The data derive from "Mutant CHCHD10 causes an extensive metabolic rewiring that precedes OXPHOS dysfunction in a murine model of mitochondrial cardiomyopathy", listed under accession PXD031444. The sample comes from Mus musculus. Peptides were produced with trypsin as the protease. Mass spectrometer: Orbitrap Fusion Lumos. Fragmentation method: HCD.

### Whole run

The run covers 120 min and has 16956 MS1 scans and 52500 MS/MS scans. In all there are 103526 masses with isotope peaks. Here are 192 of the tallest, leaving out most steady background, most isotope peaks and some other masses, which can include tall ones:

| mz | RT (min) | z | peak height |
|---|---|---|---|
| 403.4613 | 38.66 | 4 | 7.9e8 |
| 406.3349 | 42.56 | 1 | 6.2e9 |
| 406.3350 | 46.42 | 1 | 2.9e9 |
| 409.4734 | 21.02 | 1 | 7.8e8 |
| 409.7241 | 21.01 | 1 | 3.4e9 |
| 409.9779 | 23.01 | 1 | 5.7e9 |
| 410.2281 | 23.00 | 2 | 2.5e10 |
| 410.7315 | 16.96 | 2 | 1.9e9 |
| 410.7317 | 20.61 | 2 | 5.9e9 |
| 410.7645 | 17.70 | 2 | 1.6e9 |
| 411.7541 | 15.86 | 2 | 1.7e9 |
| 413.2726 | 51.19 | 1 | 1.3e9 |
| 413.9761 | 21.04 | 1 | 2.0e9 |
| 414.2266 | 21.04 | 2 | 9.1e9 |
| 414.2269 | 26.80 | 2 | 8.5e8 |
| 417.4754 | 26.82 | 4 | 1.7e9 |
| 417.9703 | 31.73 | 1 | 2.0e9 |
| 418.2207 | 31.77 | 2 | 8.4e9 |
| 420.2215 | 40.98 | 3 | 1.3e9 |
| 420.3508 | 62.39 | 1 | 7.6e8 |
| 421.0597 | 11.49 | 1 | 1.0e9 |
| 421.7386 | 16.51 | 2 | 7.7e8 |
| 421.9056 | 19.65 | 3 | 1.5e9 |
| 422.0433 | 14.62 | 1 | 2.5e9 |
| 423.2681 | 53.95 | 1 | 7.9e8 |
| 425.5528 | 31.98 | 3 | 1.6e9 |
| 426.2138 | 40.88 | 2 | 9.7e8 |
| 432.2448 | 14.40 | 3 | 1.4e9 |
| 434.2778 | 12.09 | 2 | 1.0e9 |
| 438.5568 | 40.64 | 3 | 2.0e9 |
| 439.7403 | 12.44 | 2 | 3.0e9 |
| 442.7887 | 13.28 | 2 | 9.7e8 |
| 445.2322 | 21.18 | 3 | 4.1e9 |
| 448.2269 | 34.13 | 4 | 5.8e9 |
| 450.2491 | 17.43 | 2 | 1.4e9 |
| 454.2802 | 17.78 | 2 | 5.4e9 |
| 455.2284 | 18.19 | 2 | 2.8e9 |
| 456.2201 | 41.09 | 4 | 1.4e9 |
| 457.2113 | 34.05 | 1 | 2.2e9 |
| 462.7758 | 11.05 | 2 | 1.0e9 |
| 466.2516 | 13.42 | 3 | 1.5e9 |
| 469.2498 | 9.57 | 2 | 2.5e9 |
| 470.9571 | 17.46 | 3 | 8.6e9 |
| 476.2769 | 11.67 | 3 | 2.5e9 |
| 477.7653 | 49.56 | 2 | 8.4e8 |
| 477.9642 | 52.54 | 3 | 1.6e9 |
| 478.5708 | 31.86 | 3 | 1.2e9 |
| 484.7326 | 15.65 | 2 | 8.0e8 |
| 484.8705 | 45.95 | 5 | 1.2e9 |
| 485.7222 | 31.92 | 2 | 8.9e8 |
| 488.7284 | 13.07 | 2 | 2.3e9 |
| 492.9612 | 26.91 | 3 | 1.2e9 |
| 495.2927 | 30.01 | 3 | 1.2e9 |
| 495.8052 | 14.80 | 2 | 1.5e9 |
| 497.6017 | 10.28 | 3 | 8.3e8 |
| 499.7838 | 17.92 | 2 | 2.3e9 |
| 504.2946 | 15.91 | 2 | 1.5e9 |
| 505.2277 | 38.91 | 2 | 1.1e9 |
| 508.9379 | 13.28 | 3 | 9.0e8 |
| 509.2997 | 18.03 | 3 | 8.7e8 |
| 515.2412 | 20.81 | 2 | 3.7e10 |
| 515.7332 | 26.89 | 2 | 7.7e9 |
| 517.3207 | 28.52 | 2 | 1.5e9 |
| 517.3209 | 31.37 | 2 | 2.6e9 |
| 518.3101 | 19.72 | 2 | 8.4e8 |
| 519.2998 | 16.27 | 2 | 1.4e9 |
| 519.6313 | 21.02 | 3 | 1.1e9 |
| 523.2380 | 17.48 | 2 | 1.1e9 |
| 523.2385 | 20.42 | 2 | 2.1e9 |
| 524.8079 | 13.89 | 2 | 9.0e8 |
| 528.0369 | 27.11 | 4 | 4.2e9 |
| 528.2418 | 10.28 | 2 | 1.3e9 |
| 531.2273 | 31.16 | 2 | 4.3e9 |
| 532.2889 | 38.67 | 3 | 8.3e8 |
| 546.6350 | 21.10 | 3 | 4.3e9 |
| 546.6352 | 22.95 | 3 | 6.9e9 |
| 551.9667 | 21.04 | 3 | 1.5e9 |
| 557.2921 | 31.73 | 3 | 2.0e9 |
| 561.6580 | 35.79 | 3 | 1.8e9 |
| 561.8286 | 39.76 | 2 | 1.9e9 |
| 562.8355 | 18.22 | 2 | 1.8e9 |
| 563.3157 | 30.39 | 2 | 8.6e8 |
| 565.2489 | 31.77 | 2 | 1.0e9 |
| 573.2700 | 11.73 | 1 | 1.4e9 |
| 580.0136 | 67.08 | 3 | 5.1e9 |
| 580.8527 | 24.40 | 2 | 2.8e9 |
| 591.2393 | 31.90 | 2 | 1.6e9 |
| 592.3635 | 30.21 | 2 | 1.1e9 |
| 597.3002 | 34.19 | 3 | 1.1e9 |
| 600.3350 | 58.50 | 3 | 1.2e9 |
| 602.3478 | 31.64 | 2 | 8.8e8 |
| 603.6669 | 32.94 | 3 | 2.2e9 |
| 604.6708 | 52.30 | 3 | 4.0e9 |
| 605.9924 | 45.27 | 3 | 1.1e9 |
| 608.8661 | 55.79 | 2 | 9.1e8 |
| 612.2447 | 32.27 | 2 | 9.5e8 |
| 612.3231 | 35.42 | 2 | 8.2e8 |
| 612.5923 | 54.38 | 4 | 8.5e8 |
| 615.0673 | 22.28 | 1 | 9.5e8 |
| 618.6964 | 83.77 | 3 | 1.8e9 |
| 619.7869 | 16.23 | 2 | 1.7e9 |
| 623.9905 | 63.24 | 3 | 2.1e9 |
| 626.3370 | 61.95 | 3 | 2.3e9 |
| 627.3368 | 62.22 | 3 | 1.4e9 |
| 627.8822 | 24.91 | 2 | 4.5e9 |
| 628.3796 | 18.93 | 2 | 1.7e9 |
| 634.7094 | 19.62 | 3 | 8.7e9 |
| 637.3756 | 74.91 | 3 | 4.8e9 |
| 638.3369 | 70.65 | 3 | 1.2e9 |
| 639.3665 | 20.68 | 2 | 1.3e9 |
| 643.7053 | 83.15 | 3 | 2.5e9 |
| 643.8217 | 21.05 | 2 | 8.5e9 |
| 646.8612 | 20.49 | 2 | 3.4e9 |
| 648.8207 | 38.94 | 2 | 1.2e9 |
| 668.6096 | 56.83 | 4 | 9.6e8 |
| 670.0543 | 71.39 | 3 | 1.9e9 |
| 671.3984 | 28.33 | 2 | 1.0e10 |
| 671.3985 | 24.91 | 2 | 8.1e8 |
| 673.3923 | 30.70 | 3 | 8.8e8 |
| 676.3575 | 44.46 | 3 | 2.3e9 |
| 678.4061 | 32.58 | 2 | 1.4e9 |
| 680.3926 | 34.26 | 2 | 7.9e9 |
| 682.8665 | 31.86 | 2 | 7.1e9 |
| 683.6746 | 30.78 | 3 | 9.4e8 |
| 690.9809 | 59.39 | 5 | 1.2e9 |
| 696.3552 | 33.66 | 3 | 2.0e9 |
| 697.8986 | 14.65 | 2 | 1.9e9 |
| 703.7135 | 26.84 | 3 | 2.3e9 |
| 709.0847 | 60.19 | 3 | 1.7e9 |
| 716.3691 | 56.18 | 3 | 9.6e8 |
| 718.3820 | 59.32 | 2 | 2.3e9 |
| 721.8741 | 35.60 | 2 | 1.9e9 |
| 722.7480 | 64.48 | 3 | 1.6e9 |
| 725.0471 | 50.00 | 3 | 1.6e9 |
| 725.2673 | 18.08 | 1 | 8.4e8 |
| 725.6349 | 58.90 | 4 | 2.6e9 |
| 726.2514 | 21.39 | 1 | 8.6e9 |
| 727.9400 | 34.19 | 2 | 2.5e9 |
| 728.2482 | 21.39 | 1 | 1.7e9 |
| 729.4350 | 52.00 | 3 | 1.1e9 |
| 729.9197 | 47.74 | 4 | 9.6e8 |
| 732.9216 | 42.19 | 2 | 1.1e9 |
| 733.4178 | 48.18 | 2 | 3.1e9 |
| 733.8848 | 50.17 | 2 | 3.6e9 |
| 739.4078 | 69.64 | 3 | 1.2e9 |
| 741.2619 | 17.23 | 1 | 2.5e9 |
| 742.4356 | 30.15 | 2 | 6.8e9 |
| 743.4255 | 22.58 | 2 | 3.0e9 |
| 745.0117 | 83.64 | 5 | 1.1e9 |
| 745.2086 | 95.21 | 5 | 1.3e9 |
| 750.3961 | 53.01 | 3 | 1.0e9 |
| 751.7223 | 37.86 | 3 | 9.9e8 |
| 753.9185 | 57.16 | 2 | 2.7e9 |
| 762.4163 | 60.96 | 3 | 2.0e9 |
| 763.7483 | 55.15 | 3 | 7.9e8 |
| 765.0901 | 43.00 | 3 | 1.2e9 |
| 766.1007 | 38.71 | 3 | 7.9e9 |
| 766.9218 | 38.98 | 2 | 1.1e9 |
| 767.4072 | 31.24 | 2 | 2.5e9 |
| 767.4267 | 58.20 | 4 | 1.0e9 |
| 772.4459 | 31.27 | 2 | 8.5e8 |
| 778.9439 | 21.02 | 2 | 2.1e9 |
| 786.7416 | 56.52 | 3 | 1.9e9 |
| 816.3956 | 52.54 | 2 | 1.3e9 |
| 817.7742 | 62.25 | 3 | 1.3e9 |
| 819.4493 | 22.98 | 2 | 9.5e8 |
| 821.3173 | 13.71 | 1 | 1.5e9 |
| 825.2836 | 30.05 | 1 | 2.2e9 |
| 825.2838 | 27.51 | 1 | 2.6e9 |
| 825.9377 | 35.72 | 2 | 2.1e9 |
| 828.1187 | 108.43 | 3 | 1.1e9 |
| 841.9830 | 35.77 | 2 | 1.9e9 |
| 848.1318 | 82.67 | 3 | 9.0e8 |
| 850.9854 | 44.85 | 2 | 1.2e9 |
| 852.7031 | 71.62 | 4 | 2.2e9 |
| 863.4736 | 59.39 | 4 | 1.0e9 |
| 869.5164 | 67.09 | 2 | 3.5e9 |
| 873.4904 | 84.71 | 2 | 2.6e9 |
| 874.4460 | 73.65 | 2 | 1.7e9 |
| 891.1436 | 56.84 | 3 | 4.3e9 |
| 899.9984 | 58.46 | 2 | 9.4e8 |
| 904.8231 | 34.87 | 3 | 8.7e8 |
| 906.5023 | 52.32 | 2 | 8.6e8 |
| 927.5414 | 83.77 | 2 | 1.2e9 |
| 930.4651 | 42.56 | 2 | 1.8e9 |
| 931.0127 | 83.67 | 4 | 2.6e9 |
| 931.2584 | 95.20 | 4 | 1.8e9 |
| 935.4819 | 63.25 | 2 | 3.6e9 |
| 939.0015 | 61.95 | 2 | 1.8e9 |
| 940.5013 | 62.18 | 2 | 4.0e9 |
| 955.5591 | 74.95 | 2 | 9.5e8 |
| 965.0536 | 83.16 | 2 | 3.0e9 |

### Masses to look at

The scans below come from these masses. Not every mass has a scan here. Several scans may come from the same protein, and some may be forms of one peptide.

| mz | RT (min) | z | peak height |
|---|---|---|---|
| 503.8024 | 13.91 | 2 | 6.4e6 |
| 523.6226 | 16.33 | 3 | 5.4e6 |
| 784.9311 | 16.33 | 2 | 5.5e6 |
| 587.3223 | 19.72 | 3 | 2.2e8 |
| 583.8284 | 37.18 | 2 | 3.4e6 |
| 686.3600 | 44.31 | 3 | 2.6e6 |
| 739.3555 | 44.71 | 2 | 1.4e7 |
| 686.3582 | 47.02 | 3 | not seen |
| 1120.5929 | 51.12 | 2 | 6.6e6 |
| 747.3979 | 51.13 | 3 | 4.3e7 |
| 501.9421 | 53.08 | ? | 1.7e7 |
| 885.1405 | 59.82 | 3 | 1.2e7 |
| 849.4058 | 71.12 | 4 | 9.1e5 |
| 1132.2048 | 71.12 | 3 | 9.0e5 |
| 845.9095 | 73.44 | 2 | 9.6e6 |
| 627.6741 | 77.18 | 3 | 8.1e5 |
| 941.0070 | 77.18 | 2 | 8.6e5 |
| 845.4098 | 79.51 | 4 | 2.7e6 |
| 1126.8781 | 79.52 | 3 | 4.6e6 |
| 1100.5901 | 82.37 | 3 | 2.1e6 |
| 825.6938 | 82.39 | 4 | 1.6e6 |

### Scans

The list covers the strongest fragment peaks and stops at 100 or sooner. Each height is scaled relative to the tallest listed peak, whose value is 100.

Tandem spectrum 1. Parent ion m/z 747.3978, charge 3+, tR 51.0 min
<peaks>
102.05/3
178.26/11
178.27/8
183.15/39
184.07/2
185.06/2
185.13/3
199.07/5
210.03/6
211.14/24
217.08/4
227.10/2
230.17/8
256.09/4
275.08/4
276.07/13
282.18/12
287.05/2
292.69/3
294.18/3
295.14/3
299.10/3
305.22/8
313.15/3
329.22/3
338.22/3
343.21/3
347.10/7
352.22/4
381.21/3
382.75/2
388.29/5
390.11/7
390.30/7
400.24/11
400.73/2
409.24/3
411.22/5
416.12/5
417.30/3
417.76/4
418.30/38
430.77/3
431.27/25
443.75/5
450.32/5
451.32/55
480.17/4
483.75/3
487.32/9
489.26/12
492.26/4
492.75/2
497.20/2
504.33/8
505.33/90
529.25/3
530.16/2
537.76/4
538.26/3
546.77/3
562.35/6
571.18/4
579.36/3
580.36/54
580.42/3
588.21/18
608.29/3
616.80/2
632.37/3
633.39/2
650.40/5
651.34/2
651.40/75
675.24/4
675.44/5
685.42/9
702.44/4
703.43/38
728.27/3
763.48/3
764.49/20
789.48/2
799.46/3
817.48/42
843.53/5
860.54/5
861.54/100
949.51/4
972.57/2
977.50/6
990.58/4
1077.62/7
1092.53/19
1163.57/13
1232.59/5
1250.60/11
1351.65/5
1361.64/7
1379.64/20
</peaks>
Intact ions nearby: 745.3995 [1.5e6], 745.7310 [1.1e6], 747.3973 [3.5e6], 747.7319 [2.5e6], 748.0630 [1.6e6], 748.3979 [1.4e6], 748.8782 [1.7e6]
Peptide candidates: {"[TMTpro]-LSPTNC[Carbamidomethyl]DASEPLAEK[TMTpro]": "high, 99%"}
Source protein: Histidine-rich glycoprotein (Hrg, Q9ESB3)
Peak assignments:
- 102.05: immonium E
- 183.15: internal PL-CO
- 185.13: internal LA
- 199.07: internal SE-H2O
- 211.14: internal PL
- 217.08: internal SE
- 227.10: internal EP
- 275.08: internal NC[Carbamidomethyl]
- 276.07: internal C[Carbamidomethyl]D
- 282.18: internal PLA
- 295.14: internal PTN-H2O
- 305.22: intact tag
- 313.15: internal PTN
- 347.10: internal C[Carbamidomethyl]DA
- 382.75: y4^2+
- 390.11: internal NC[Carbamidomethyl]D
- 390.30: a1
- 411.22: internal EPLA
- 418.30: b1
- 431.27: y5^2+
- 451.32: y1
- 487.32: b2-H2O
- 505.33: b2
- 562.35: y2-H2O
- 580.36: y2
- 588.21: internal PTNC[Carbamidomethyl]D
- 633.39: y3-H2O
- 651.40: y3
- 675.44: a4
- 685.42: b4-H2O
- 703.43: b4
- 764.49: y4
- 789.48: a5
- 799.46: b5-H2O
- 817.48: b5
- 843.53: y5-H2O
- 861.54: y5
- 949.51: a6
- 972.57: y6-H2O
- 977.50: b6
- 990.58: y6
- 1077.62: y7
- 1092.53: b7
- 1163.57: b8
- 1232.59: b9-H2O
- 1250.60: b9
- 1351.65: a10
- 1361.64: b10-H2O
- 1379.64: b10

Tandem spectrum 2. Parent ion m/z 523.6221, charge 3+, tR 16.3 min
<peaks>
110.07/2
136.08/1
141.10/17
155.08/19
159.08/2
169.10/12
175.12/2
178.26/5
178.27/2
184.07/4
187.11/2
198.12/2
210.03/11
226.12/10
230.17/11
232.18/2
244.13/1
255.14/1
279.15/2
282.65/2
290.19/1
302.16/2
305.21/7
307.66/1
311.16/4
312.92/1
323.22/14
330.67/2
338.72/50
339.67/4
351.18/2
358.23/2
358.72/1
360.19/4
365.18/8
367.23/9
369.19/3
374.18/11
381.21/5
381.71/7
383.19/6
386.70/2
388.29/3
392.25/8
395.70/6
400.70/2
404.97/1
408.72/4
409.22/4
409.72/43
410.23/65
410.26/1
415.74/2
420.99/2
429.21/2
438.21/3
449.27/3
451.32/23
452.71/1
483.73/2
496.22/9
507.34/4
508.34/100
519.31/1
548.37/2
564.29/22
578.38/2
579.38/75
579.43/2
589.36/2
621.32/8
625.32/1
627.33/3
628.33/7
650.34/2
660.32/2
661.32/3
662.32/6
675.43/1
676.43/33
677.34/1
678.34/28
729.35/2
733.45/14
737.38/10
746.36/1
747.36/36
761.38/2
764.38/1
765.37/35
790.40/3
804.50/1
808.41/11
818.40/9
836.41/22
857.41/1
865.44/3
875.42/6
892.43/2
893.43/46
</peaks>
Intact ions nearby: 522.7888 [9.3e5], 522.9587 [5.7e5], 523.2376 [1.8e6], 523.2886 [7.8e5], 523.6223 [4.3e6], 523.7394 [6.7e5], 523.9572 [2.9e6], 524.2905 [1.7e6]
Peptide candidates: {"[TMTpro]-SGDGGSAGPAGK[TMTpro]": "high, 99%"}
Source protein: Protein CDV3 (Cdv3, Q4VAA2)
Peak assignments:
- 141.10: internal PA-CO
- 155.08: internal GP
- 159.08: internal SA
- 169.10: internal PA
- 226.12: internal AGP
- 290.19: y3^2+
- 305.21: intact tag
- 338.72: y4^2+
- 358.72: y5-NH3^2+
- 367.23: y5^2+
- 392.25: b1
- 449.27: b2
- 451.32: y1
- 508.34: y2
- 564.29: b3
- 579.38: y3
- 621.32: b4
- 650.34: a5
- 660.32: b5-H2O
- 676.43: y4
- 678.34: b5
- 733.45: y5
- 737.38: a6
- 747.36: b6-H2O
- 765.37: b6
- 804.50: y6
- 808.41: a7
- 818.40: b7-H2O
- 836.41: b7
- 865.44: a8
- 875.42: b8-H2O
- 893.43: b8

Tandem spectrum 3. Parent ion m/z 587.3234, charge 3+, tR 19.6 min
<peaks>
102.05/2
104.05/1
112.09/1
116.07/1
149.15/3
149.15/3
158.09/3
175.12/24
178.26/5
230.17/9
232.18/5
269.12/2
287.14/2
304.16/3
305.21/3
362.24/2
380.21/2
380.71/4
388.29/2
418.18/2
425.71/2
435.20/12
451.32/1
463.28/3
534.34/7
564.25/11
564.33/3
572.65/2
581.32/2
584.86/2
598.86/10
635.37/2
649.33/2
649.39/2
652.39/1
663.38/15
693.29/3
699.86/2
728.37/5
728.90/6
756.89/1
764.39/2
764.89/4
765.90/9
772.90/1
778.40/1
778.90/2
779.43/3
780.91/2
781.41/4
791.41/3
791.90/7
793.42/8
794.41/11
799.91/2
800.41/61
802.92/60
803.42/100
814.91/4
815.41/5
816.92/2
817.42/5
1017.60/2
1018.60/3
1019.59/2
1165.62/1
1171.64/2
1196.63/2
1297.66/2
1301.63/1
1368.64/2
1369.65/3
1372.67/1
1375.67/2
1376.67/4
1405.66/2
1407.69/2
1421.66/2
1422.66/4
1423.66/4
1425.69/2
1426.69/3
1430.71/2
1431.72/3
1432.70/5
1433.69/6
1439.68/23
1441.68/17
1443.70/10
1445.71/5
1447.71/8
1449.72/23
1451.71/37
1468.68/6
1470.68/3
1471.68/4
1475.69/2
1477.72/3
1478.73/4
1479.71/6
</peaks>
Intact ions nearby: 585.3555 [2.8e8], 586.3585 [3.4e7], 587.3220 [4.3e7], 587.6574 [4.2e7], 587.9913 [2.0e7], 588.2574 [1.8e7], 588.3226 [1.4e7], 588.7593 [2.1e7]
Peptide candidates: {"[TMTpro]-GTTAK[TMTpro]EEMER": "high, 99%"}
Source protein: Succinate dehydrogenase cytochrome b560 subunit, mitochondrial (Sdhc, Q9CZB0)
Peak assignments:
- 102.05: immonium E
- 104.05: immonium M
- 112.09: immonium R-NH3
- 158.09: y1-NH3
- 175.12: y1
- 287.14: y2-NH3
- 304.16: y2
- 305.21: intact tag
- 362.24: b1
- 418.18: y3-NH3
- 435.20: y3
- 463.28: b2
- 534.34: b5^2+
- 564.25: y4
- 564.33: b3
- 581.32: parent-H2O^3+
- 598.86: b6^2+
- 635.37: b4
- 663.38: b7^2+
- 693.29: y5
- 699.86: y9^2+
- 728.90: b8^2+
- 793.42: b9^2+
- 1196.63: y7

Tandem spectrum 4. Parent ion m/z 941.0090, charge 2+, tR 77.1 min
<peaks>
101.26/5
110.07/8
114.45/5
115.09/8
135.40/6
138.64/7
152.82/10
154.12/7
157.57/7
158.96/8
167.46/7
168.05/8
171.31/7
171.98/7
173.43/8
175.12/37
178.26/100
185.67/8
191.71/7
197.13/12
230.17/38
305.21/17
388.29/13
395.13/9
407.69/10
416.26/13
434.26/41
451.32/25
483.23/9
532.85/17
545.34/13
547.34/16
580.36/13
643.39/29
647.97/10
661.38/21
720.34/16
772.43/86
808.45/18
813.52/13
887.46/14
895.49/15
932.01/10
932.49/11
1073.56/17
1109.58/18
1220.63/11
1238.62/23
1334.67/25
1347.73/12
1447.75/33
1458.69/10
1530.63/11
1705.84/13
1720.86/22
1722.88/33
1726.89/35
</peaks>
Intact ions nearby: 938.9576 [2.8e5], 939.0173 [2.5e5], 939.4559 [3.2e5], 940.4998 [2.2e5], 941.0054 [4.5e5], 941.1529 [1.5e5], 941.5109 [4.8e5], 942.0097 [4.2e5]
Peptide candidates: {"[TMTpro]-ELNFSVDEINQIR": "high, 99%"}
Source protein: Ankyrin-3 (Ank3, G5E8K5)
Peak assignments:
- 175.12: y1
- 305.21: intact tag
- 416.26: y3
- 434.26: b1
- 547.34: b2
- 643.39: y5
- 661.38: b3
- 772.43: y6
- 808.45: b4
- 887.46: y7
- 895.49: b5
- 932.01: parent-H2O^2+
- 932.49: parent-NH3^2+
- 1073.56: y9
- 1109.58: b7
- 1220.63: y10
- 1238.62: b8
- 1334.67: y11
- 1447.75: y12

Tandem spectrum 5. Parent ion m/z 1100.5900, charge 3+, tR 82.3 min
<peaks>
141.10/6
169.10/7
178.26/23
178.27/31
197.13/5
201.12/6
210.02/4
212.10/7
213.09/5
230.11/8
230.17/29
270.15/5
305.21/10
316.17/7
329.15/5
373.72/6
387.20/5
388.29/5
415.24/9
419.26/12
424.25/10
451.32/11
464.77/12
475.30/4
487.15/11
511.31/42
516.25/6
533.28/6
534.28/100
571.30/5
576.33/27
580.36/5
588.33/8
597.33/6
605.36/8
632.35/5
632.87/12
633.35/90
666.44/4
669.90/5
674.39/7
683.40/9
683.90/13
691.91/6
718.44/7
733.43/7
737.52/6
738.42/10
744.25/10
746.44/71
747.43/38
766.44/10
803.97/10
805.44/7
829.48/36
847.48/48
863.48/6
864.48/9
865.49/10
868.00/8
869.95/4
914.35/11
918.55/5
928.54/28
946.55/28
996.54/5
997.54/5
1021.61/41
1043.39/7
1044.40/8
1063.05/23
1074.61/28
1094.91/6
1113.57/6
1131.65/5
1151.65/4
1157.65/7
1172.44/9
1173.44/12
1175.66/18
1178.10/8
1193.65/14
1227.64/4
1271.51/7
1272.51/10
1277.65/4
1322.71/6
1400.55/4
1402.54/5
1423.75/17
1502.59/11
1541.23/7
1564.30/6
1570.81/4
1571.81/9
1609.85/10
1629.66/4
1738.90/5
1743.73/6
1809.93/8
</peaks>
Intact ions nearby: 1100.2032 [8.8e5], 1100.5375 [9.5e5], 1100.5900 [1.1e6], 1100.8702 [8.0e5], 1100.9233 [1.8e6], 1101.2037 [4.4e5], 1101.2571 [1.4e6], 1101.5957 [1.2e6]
Peptide candidates: {"[TMTpro]-NDVITVQTPAFAESVTEGDVRWEK[TMTpro]": "high, 99%"}
Source protein: Dihydrolipoyllysine-residue succinyltransferase component of 2-oxoglutarate dehydrogenase complex, mitochondrial (Dlst, Q9D2G2)
Peak assignments:
- 141.10: internal PA-CO
- 169.10: internal PA
- 201.12: internal TV
- 212.10: internal QT-H2O
- 230.11: internal QT
- 270.15: internal TPA
- 305.21: intact tag
- 316.17: internal PAF
- 387.20: internal PAFA
- 419.26: b1
- 451.32: y1
- 511.31: y5^2+
- 516.25: internal PAFAE
- 534.28: b2
- 571.30: internal VRWE
- 580.36: y2
- 588.33: y7-H2O^2+
- 597.33: y7^2+
- 605.36: a3
- 633.35: b3
- 718.44: a4
- 746.44: b4
- 766.44: y3
- 805.44: y11^2+
- 829.48: b5-H2O
- 847.48: b5
- 869.95: y12^2+
- 928.54: b6-H2O
- 946.55: b6
- 1021.61: y5
- 1063.05: y16^2+
- 1074.61: b7
- 1094.91: parent-NH3^3+
- 1113.57: y17^2+
- 1157.65: b8-H2O
- 1175.66: b8
- 1193.65: y7
- 1277.65: y20^2+
- 1322.71: y8
- 1423.75: y9
- 1609.85: y11
- 1738.90: y12
- 1809.93: y13

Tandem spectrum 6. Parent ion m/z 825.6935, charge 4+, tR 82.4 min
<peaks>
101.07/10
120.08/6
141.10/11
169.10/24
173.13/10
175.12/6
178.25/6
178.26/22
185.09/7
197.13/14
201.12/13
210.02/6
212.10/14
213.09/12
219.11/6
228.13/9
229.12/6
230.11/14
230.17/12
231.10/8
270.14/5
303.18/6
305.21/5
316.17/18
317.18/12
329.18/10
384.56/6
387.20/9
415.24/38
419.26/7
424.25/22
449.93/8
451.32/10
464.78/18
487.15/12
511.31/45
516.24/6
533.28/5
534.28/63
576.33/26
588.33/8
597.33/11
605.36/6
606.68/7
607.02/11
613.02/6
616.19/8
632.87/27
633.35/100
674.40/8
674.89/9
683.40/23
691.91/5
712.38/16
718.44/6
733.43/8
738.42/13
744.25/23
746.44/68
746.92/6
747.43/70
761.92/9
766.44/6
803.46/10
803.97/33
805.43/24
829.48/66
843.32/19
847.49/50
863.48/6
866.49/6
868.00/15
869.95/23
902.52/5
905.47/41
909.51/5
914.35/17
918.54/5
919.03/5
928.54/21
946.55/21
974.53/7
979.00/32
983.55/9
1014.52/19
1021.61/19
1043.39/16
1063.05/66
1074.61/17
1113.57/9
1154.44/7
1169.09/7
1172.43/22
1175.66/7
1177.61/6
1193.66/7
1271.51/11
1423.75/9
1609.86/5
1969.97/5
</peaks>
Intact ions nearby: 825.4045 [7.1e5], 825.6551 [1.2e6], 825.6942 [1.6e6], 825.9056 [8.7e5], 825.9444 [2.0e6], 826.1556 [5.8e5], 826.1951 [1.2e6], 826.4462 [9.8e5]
Same neutral mass as scan 5, in a different charge state and at about the same time. Recurring here: that scan's y7, y7^2+, y9, y11, y11^2+, y12^2+, y16^2+ and y17^2+.
Peptide candidates: {"[TMTpro]-NDVITVQTPAFAESVTEGDVRWEK[TMTpro]": "high, 99%"}
Source protein: Dihydrolipoyllysine-residue succinyltransferase component of 2-oxoglutarate dehydrogenase complex, mitochondrial (Dlst, Q9D2G2)
Peak assignments:
- 101.07: immonium Q
- 120.08: immonium F
- 141.10: internal PA-CO
- 169.10: internal PA
- 173.13: internal TV-CO
- 201.12: internal TV
- 212.10: internal QT-H2O
- 213.09: internal TE-H2O
- 219.11: internal AF
- 228.13: internal VQ
- 230.11: internal QT
- 231.10: internal TE
- 270.14: internal TPA
- 305.21: intact tag
- 316.17: internal PAF
- 329.18: internal TVQ
- 387.20: internal PAFA
- 419.26: b1
- 451.32: y1
- 511.31: y5^2+
- 516.24: internal PAFAE
- 534.28: b2
- 588.33: y7-H2O^2+
- 597.33: y7^2+
- 605.36: a3
- 633.35: b3
- 712.38: y9^2+
- 718.44: a4
- 746.44: b4
- 761.92: y10^2+
- 766.44: y3
- 805.43: y11^2+
- 829.48: b5-H2O
- 847.49: b5
- 869.95: y12^2+
- 905.47: y13^2+
- 928.54: b6-H2O
- 946.55: b6
- 979.00: y14^2+
- 1014.52: y15^2+
- 1021.61: y5
- 1063.05: y16^2+
- 1074.61: b7
- 1113.57: y17^2+
- 1169.09: y18-NH3^2+
- 1175.66: b8
- 1177.61: y18^2+
- 1193.66: y7
- 1423.75: y9
- 1609.86: y11

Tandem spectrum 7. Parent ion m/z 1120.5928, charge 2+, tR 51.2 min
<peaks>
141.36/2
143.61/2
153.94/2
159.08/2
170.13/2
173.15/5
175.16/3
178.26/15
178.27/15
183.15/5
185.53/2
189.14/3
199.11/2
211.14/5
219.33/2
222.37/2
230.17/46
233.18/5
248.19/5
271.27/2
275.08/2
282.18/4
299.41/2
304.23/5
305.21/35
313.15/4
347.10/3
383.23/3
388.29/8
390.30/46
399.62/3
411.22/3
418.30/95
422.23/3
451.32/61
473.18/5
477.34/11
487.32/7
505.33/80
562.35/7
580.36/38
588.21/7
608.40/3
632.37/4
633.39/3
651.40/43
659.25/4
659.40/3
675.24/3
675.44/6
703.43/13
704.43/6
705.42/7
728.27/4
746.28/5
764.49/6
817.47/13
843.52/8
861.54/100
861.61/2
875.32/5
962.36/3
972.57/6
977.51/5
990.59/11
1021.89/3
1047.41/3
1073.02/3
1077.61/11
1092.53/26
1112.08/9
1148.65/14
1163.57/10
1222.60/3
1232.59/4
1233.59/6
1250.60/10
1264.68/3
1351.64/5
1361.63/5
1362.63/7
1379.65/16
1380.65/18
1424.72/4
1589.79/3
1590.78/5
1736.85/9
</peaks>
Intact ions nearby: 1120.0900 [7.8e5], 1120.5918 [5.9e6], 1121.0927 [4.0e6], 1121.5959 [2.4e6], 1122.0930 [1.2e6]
Same neutral mass as scan 1, at another charge and at about the same time. The peaks in common include that scan's b10, y1, y2, y3, y4, y5, y6 and y7.
Peptide candidates: {"[TMTpro]-LSPTNC[Carbamidomethyl]DASEPLAEK[TMTpro]": "high, 99%"}
Source protein: Histidine-rich glycoprotein (Hrg, Q9ESB3)
Peak assignments:
- 159.08: internal AS
- 183.15: internal PL-CO
- 199.11: internal PT
- 211.14: internal PL
- 275.08: internal NC[Carbamidomethyl]
- 282.18: internal PLA
- 305.21: intact tag
- 313.15: internal PTN
- 347.10: internal C[Carbamidomethyl]DA
- 390.30: a1
- 411.22: internal EPLA
- 418.30: b1
- 451.32: y1
- 473.18: internal PTNC[Carbamidomethyl]
- 477.34: a2
- 487.32: b2-H2O
- 505.33: b2
- 562.35: y2-H2O
- 580.36: y2
- 588.21: internal PTNC[Carbamidomethyl]D
- 633.39: y3-H2O
- 651.40: y3
- 659.25: internal PTNC[Carbamidomethyl]DA
- 675.44: a4
- 703.43: b4
- 764.49: y4
- 817.47: b5
- 843.52: y5-H2O
- 861.54: y5
- 972.57: y6-H2O
- 977.51: b6
- 990.59: y6
- 1077.61: y7
- 1092.53: b7
- 1112.08: parent-NH3^2+
- 1148.65: y8
- 1163.57: b8
- 1222.60: a9
- 1232.59: b9-H2O
- 1233.59: b9-H2O M+1
- 1250.60: b9
- 1351.64: a10
- 1361.63: b10-H2O
- 1362.63: b10-NH3
- 1379.65: b10
- 1380.65: b10 M+1
- 1589.79: b12
- 1590.78: b12 M+1

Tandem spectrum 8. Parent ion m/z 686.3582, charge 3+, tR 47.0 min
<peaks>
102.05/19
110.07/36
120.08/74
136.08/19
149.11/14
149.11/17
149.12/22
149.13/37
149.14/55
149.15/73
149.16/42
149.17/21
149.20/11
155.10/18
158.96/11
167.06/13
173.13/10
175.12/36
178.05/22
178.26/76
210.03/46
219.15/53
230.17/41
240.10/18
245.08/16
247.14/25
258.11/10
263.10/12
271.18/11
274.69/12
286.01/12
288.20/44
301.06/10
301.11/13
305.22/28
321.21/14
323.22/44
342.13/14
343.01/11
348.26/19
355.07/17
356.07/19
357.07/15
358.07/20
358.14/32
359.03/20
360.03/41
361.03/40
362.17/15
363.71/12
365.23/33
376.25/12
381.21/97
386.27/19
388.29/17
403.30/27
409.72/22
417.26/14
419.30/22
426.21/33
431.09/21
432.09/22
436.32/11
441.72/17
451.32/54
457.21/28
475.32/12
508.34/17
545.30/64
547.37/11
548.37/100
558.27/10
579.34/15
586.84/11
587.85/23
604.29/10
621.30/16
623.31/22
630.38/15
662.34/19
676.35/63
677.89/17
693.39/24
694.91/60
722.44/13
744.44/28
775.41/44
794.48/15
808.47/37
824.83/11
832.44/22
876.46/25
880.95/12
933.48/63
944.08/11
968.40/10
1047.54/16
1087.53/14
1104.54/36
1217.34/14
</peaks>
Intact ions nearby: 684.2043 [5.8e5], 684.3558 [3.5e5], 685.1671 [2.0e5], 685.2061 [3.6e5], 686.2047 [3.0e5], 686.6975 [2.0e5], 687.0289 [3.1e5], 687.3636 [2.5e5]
Peptide candidates: {"VFDK[TMTpro]ESNGTVMGAELR": "high, 99%"}
Source protein: Myosin light chain 4 (Myl4, P09541)
Peak assignments:
- 102.05: immonium E
- 120.08: immonium F
- 175.12: y1
- 219.15: a2
- 240.10: internal GAE-H2O
- 247.14: b2
- 258.11: internal GAE
- 271.18: y2-NH3
- 288.20: y2
- 305.22: intact tag
- 362.17: b3
- 545.30: y5
- 676.35: y6
- 775.41: y7
- 794.48: b4
- 876.46: y8
- 933.48: y9
- 1047.54: y10

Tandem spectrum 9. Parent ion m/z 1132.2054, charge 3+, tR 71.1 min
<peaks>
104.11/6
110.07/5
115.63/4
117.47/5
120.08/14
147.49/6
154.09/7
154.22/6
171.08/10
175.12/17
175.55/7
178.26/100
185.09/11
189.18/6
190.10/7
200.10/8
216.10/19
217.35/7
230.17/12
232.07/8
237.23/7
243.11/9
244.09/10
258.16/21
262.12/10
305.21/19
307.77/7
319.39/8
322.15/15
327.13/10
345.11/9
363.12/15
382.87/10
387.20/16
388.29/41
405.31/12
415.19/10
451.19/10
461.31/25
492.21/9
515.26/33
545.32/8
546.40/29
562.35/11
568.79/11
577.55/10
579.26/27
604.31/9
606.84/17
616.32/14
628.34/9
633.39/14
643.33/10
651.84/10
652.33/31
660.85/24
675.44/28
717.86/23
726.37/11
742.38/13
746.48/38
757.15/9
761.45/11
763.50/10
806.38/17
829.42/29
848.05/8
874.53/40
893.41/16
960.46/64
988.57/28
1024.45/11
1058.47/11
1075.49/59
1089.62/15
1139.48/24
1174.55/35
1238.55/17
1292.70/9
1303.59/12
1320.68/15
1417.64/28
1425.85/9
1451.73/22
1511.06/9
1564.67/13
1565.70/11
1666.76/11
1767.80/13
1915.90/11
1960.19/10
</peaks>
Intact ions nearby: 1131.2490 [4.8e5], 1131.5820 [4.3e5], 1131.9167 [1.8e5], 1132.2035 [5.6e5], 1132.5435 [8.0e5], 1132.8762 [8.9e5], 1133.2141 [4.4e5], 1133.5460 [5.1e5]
Peptide candidates: {"LK[TMTpro]EAQNTC[Carbamidomethyl]AMLTTFNEVDMSNIQEM[Oxidation]R": "high, 99%"}
Source protein: Dihydrolipoyllysine-residue succinyltransferase component of 2-oxoglutarate dehydrogenase complex, mitochondrial (Dlst, Q9D2G2)
Peak assignments:
- 120.08: immonium F
- 175.12: y1
- 258.16: y2-CH4SO
- 305.21: intact tag
- 322.15: y2
- 363.12: internal C[Carbamidomethyl]AM
- 387.20: y3-CH4SO
- 415.19: internal AQNT
- 451.19: y3
- 492.21: internal TFNE
- 515.26: y4-CH4SO
- 545.32: b7^2+
- 546.40: b2
- 579.26: y4
- 616.32: b8-H2O^2+
- 628.34: y5-CH4SO
- 633.39: internal K[TMTpro]EA
- 651.84: b9-H2O^2+
- 652.33: b9-NH3^2+
- 660.85: b9^2+
- 675.44: b3
- 717.86: b10-NH3^2+
- 726.37: b10^2+
- 742.38: y6-CH4SO
- 746.48: b4
- 761.45: internal K[TMTpro]EAQ
- 806.38: y6
- 829.42: y7-CH4SO
- 874.53: b5
- 893.41: y7
- 960.46: y8-CH4SO
- 988.57: b6
- 1024.45: y8
- 1075.49: y9-CH4SO
- 1089.62: b7
- 1139.48: y9
- 1174.55: y10-CH4SO
- 1238.55: y10
- 1292.70: a9
- 1303.59: y11-CH4SO
- 1320.68: b9
- 1417.64: y12-CH4SO
- 1451.73: b10

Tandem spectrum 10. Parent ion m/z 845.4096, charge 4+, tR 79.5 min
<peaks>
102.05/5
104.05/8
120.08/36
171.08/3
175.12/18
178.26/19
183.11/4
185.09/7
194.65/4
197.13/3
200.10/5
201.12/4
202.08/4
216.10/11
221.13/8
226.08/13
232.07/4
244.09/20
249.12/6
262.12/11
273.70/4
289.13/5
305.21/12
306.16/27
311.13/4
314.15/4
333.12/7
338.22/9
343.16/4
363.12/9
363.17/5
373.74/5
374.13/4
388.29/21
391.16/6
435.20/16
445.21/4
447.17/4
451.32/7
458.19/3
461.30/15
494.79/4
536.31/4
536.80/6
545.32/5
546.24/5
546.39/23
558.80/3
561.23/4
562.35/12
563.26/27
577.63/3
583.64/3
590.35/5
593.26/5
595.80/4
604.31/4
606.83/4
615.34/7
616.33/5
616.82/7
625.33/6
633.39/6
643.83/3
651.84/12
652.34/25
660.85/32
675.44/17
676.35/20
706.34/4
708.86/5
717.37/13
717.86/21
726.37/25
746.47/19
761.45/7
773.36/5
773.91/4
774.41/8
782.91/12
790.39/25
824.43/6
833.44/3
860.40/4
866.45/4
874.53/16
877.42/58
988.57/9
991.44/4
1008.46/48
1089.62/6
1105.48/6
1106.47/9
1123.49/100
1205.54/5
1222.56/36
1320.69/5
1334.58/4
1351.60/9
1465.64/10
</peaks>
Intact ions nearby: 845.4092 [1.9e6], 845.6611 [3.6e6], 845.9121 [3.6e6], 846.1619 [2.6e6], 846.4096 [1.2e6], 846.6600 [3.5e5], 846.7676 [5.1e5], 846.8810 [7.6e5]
Relative to scan 9, this peptide measures about 15.99 Da lighter. Shared peaks include that scan's b5, b6, b7, b7^2+, b9, b9^2+, b10^2+ and y1. Shifted by that mass: scan 9's y3 to 435.20, y4 to 563.26, y6 to 790.39, y7 to 877.42, y8 to 1008.46.
Peptide candidates: {"LK[TMTpro]EAQNTC[Carbamidomethyl]AMLTTFNEVDMSNIQEMR": "fairly high, 95%"}
Source protein: Dihydrolipoyllysine-residue succinyltransferase component of 2-oxoglutarate dehydrogenase complex, mitochondrial (Dlst, Q9D2G2)
Peak assignments:
- 102.05: immonium E
- 104.05: immonium M
- 120.08: immonium F
- 175.12: y1
- 200.10: internal AQ
- 202.08: internal SN
- 216.10: internal NT
- 221.13: internal TF-CO
- 226.08: internal NE-H2O
- 232.07: internal C[Carbamidomethyl]A
- 244.09: internal NE
- 249.12: internal TF
- 262.12: internal FN
- 273.70: b2^2+
- 289.13: y2-NH3
- 305.21: intact tag
- 306.16: y2
- 314.15: internal AQN
- 333.12: internal TC[Carbamidomethyl]A
- 338.22: b3^2+
- 343.16: internal NEV
- 363.12: internal C[Carbamidomethyl]AM
- 363.17: internal TFN
- 373.74: b4^2+
- 391.16: internal FNE
- 435.20: y3
- 447.17: internal NTC[Carbamidomethyl]A
- 458.19: internal NEVD
- 494.79: b6^2+
- 536.31: b7-H2O^2+
- 536.80: b7-NH3^2+
- 545.32: b7^2+
- 546.24: y4-NH3
- 546.39: b2
- 562.35: internal K[TMTpro]E
- 563.26: y4
- 616.33: b8-H2O^2+
- 616.82: b8-NH3^2+
- 625.33: b8^2+
- 633.39: internal K[TMTpro]EA
- 651.84: b9-H2O^2+
- 652.34: b9-NH3^2+
- 660.85: b9^2+
- 675.44: b3
- 676.35: y5
- 717.37: b10-H2O^2+
- 717.86: b10-NH3^2+
- 726.37: b10^2+
- 746.47: b4
- 761.45: internal K[TMTpro]EAQ
- 773.36: y6-NH3
- 773.91: b11-H2O^2+
- 774.41: b11-NH3^2+
- 782.91: b11^2+
- 790.39: y6
- 824.43: b12-H2O^2+
- 833.44: b12^2+
- 860.40: y7-NH3
- 874.53: b5
- 877.42: y7
- 988.57: b6
- 991.44: y8-NH3
- 1008.46: y8
- 1089.62: b7
- 1105.48: y9-H2O
- 1106.47: y9-NH3
- 1123.49: y9
- 1205.54: y10-NH3
- 1222.56: y10
- 1320.69: b9
- 1334.58: y11-NH3
- 1351.60: y11
- 1465.64: y12

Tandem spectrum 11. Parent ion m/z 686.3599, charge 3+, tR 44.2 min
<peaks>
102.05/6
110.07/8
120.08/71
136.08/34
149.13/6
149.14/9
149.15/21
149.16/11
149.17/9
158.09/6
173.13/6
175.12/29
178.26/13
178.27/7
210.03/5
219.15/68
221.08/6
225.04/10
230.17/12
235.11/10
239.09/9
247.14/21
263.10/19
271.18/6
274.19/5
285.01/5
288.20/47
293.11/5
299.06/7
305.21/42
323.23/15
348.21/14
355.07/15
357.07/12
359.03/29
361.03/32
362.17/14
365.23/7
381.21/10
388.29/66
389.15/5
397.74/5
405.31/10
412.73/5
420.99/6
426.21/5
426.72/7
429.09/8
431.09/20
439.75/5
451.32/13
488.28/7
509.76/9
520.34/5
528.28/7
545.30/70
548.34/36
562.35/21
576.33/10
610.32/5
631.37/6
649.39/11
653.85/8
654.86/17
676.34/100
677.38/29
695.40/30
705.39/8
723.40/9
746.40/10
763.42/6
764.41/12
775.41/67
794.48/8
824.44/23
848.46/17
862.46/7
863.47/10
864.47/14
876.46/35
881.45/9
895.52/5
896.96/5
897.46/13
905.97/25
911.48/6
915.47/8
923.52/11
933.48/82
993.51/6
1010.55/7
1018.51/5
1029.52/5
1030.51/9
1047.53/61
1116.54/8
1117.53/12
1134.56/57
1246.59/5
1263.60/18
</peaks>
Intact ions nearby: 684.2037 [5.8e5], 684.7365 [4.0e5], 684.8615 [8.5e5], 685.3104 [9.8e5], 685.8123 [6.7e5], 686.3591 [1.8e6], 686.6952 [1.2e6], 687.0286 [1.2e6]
Same precursor as scan 8, but 3 min earlier. Recurring here: that scan's y1, y2, y5, y6, y7, y8, y9 and y10.
Peptide candidates: {"VFDK[TMTpro]ESNGTVMGAELR": "high, 99%"}
Source protein: Myosin light chain 4 (Myl4, P09541)
Peak assignments:
- 102.05: immonium E
- 120.08: immonium F
- 158.09: y1-NH3
- 175.12: y1
- 219.15: a2
- 235.11: internal FD-CO
- 247.14: b2
- 263.10: internal FD
- 271.18: y2-NH3
- 288.20: y2
- 305.21: intact tag
- 362.17: b3
- 389.15: internal MGAE
- 397.74: b4^2+
- 488.28: y4
- 520.34: internal DK[TMTpro]-CO
- 528.28: y5-NH3
- 545.30: y5
- 548.34: internal DK[TMTpro]
- 562.35: internal K[TMTpro]E
- 631.37: internal K[TMTpro]ES-H2O
- 649.39: internal K[TMTpro]ES
- 676.34: y6
- 677.38: internal DK[TMTpro]E
- 695.40: internal FDK[TMTpro]
- 764.41: internal DK[TMTpro]ES
- 775.41: y7
- 794.48: b4
- 824.44: internal FDK[TMTpro]E
- 848.46: y13^2+
- 876.46: y8
- 895.52: a5
- 896.96: y14-H2O^2+
- 897.46: y14-NH3^2+
- 905.97: y14^2+
- 915.47: y9-H2O
- 923.52: b5
- 933.48: y9
- 1010.55: b6
- 1029.52: y10-H2O
- 1047.53: y10
- 1116.54: y11-H2O
- 1117.53: y11-NH3
- 1134.56: y11
- 1263.60: y12

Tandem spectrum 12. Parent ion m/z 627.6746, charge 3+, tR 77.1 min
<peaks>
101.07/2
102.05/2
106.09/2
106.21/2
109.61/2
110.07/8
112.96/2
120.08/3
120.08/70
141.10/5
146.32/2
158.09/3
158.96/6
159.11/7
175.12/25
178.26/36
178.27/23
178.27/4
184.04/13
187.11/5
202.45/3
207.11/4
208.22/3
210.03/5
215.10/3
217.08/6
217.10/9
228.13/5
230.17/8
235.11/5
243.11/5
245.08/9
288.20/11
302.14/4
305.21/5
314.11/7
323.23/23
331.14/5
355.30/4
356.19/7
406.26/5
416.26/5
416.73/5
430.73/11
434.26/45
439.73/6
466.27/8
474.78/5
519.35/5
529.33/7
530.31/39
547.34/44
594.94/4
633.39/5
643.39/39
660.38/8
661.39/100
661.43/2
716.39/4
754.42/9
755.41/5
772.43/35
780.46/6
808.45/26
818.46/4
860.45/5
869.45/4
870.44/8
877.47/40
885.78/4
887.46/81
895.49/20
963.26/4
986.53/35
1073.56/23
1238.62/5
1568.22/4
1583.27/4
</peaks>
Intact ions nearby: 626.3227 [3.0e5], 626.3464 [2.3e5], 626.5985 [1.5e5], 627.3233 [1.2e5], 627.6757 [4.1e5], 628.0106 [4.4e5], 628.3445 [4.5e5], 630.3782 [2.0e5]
Same neutral mass as scan 4, in a different charge state and at about the same time. Recurring here: that scan's b5, b8, y1, y3, y5, y6, y7 and y9.
Peptide candidates: {"[TMTpro]-ELNFSVDEINQIR": "high, 99%"}
Source protein: Ankyrin-3 (Ank3, G5E8K5)
Peak assignments:
- 101.07: immonium Q
- 102.05: immonium E
- 120.08: immonium F
- 158.09: y1-NH3
- 159.11: internal SV-CO
- 175.12: y1
- 187.11: internal SV
- 207.11: internal FS-CO
- 215.10: internal VD
- 217.08: internal DE-CO
- 217.10: internal FS-H2O
- 228.13: internal LN
- 235.11: internal FS
- 243.11: internal NQ
- 245.08: internal DE
- 288.20: y2
- 302.14: internal SVD
- 305.21: intact tag
- 356.19: internal INQ
- 406.26: a1
- 416.26: y3
- 434.26: b1
- 519.35: a2
- 529.33: b2-H2O
- 530.31: y4
- 547.34: b2
- 633.39: a3
- 643.39: y5
- 661.39: b3
- 754.42: y6-H2O
- 755.41: y6-NH3
- 772.43: y6
- 780.46: a4
- 808.45: b4
- 869.45: y7-H2O
- 877.47: b5-H2O
- 887.46: y7
- 895.49: b5
- 986.53: y8
- 1073.56: y9
- 1238.62: b8

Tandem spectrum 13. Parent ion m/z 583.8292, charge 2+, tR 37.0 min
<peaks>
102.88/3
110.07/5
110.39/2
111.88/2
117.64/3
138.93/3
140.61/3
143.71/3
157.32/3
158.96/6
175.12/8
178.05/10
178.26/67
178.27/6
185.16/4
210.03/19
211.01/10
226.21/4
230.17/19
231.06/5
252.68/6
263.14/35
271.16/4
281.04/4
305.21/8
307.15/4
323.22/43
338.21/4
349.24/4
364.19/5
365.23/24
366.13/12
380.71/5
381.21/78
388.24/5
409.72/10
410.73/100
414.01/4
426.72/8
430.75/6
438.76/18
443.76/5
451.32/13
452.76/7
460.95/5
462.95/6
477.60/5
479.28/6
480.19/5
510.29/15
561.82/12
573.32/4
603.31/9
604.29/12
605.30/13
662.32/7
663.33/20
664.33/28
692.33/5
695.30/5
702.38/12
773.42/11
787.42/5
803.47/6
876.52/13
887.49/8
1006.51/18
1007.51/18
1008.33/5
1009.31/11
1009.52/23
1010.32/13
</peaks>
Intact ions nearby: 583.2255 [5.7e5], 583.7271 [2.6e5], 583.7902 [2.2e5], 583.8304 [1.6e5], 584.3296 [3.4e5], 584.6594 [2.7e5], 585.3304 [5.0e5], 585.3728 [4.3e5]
Peptide candidates: unidentified

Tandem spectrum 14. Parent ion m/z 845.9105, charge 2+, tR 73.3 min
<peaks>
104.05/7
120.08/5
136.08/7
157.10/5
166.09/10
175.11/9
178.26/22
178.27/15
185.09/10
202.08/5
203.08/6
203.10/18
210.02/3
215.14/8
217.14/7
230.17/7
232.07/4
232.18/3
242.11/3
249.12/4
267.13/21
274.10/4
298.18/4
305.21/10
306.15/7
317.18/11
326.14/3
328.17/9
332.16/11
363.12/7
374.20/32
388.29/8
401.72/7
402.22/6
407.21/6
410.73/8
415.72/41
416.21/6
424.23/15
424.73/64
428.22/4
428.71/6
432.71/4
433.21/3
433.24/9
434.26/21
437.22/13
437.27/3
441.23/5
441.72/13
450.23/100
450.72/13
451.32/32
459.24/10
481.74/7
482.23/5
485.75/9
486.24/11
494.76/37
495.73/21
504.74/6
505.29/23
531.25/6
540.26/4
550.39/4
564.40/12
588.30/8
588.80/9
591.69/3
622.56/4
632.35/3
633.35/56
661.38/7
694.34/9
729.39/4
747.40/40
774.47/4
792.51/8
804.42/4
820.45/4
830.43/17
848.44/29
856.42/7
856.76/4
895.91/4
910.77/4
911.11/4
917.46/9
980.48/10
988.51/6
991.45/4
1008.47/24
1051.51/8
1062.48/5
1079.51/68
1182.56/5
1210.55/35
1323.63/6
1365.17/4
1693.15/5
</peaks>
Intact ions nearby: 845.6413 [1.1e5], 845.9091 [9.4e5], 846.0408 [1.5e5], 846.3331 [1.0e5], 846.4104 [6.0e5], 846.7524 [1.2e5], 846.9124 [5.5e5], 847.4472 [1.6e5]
Peptide candidates: {"[TMTpro]-EAQNTC[Carbamidomethyl]AMLTTF": "high, 99%"}
Source protein: Dihydrolipoyllysine-residue succinyltransferase component of 2-oxoglutarate dehydrogenase complex, mitochondrial (Dlst, Q9D2G2)
Peak assignments:
- 104.05: immonium M
- 120.08: immonium F
- 166.09: y1
- 249.12: y2-H2O
- 267.13: y2
- 305.21: intact tag
- 363.12: internal C[Carbamidomethyl]AM
- 434.26: b1
- 505.29: b2
- 633.35: b3
- 729.39: b4-H2O
- 747.40: b4
- 820.45: a5
- 830.43: b5-H2O
- 848.44: b5
- 980.48: a6
- 991.45: b6-NH3
- 1008.47: b6
- 1051.51: a7
- 1062.48: b7-NH3
- 1079.51: b7
- 1182.56: a8
- 1210.55: b8
- 1323.63: b9

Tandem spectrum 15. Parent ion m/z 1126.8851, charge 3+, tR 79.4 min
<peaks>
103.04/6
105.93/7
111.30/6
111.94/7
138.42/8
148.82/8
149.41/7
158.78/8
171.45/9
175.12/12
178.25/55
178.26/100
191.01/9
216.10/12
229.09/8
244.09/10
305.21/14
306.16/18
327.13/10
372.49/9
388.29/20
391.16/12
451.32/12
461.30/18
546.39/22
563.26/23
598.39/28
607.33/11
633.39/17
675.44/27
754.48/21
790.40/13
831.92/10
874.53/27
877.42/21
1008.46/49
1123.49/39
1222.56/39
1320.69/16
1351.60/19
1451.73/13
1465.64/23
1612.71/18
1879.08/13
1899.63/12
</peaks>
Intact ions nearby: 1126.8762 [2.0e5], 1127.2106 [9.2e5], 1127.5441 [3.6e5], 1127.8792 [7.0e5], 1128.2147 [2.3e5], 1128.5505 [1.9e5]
The same neutral mass as scan 10, at another charge and at about the same time. Recurring here: that scan's y4, y6, y7, y8, y9, y10, y11 and y12.
Peptide candidates: {"LK[TMTpro]EAQNTC[Carbamidomethyl]AMLTTFNEVDMSNIQEMR": "fairly high, 90%"}
Source protein: Dihydrolipoyllysine-residue succinyltransferase component of 2-oxoglutarate dehydrogenase complex, mitochondrial (Dlst, Q9D2G2)
Peak assignments:
- 175.12: y1
- 216.10: internal NT
- 244.09: internal NE
- 305.21: intact tag
- 306.16: y2
- 391.16: internal FNE
- 546.39: b2
- 563.26: y4
- 633.39: internal K[TMTpro]EA
- 675.44: b3
- 790.40: y6
- 874.53: b5
- 877.42: y7
- 1008.46: y8
- 1123.49: y9
- 1222.56: y10
- 1320.69: b9
- 1351.60: y11
- 1451.73: b10
- 1465.64: y12
- 1612.71: y13

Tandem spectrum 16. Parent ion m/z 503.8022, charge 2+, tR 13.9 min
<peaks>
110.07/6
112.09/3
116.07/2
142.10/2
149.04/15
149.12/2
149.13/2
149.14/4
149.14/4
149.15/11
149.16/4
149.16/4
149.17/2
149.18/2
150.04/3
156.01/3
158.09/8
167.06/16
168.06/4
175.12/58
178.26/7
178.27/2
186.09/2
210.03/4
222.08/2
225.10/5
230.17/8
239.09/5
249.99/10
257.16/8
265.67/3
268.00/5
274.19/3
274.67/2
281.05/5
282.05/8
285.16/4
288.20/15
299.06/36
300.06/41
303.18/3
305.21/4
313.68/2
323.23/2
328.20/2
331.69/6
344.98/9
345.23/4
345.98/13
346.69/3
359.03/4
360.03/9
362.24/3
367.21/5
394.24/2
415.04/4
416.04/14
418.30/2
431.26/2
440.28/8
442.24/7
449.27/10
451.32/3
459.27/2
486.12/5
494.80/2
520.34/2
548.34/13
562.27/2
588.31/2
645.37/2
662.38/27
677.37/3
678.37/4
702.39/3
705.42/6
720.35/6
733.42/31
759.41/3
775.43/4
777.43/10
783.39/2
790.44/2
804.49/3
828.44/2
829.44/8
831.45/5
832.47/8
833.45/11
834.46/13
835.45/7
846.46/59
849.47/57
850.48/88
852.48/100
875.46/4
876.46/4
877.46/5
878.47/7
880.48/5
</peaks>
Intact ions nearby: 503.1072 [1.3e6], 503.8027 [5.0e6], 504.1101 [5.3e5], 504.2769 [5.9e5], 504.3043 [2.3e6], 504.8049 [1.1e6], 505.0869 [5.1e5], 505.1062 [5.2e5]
Peptide candidates: {"[TMTpro]-GSVNAVR": "high, 99%"}
Source protein: Mitochondrial import inner membrane translocase subunit Tim17-B (Timm17b, Q9Z0V7)
Peak assignments:
- 112.09: immonium R-NH3
- 158.09: y1-NH3
- 175.12: y1
- 257.16: y2-NH3
- 274.19: y2
- 305.21: intact tag
- 328.20: y3-NH3
- 345.23: y3
- 362.24: b1
- 431.26: b2-H2O
- 442.24: y4-NH3
- 449.27: b2
- 459.27: y4
- 494.80: parent-H2O^2+
- 520.34: a3
- 548.34: b3
- 645.37: y6
- 662.38: b4
- 705.42: a5
- 733.42: b5

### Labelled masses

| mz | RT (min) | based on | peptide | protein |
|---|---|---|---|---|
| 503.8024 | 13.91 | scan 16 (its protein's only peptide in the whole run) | [TMTpro]-GSVNAVR | Timm17b (rests on one peptide) |
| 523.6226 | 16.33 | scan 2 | [TMTpro]-SGDGGSAGPAGK[TMTpro] | Cdv3 |
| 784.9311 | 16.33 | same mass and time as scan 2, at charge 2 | [TMTpro]-SGDGGSAGPAGK[TMTpro] | Cdv3 |
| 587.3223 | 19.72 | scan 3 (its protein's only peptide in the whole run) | [TMTpro]-GTTAK[TMTpro]EEMER | Sdhc (rests on one peptide) |
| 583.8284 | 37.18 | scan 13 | unknown | - |
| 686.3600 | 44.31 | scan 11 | VFDK[TMTpro]ESNGTVMGAELR | Myl4 |
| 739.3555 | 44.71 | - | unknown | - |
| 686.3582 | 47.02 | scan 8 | VFDK[TMTpro]ESNGTVMGAELR | Myl4 |
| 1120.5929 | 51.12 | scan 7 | [TMTpro]-LSPTNC[Carbamidomethyl]DASEPLAEK[TMTpro] | Hrg |
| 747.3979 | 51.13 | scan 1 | [TMTpro]-LSPTNC[Carbamidomethyl]DASEPLAEK[TMTpro] | Hrg |
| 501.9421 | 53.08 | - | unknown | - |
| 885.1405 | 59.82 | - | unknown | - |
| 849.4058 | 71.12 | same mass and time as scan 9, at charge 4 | LK[TMTpro]EAQNTC[Carbamidomethyl]AMLTTFNEVDMSNIQEM[Oxidation]R | Dlst |
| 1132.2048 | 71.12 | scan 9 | LK[TMTpro]EAQNTC[Carbamidomethyl]AMLTTFNEVDMSNIQEM[Oxidation]R | Dlst |
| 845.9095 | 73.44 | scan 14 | [TMTpro]-EAQNTC[Carbamidomethyl]AMLTTF | Dlst |
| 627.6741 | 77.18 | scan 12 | [TMTpro]-ELNFSVDEINQIR | Ank3 |
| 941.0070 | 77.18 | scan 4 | [TMTpro]-ELNFSVDEINQIR | Ank3 |
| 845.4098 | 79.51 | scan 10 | LK[TMTpro]EAQNTC[Carbamidomethyl]AMLTTFNEVDMSNIQEMR | Dlst |
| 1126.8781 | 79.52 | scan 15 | LK[TMTpro]EAQNTC[Carbamidomethyl]AMLTTFNEVDMSNIQEMR | Dlst |
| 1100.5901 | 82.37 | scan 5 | [TMTpro]-NDVITVQTPAFAESVTEGDVRWEK[TMTpro] | Dlst |
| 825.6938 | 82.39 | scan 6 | [TMTpro]-NDVITVQTPAFAESVTEGDVRWEK[TMTpro] | Dlst |

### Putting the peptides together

- Scans 5, 6, 9, 10, 14 and 15: 3 peptides of Dihydrolipoyllysine-residue succinyltransferase component of 2-oxoglutarate dehydrogenase complex, mitochondrial (Dlst, Q9D2G2). These scans cover residues 69-92 and 239-264 of its 454 residues.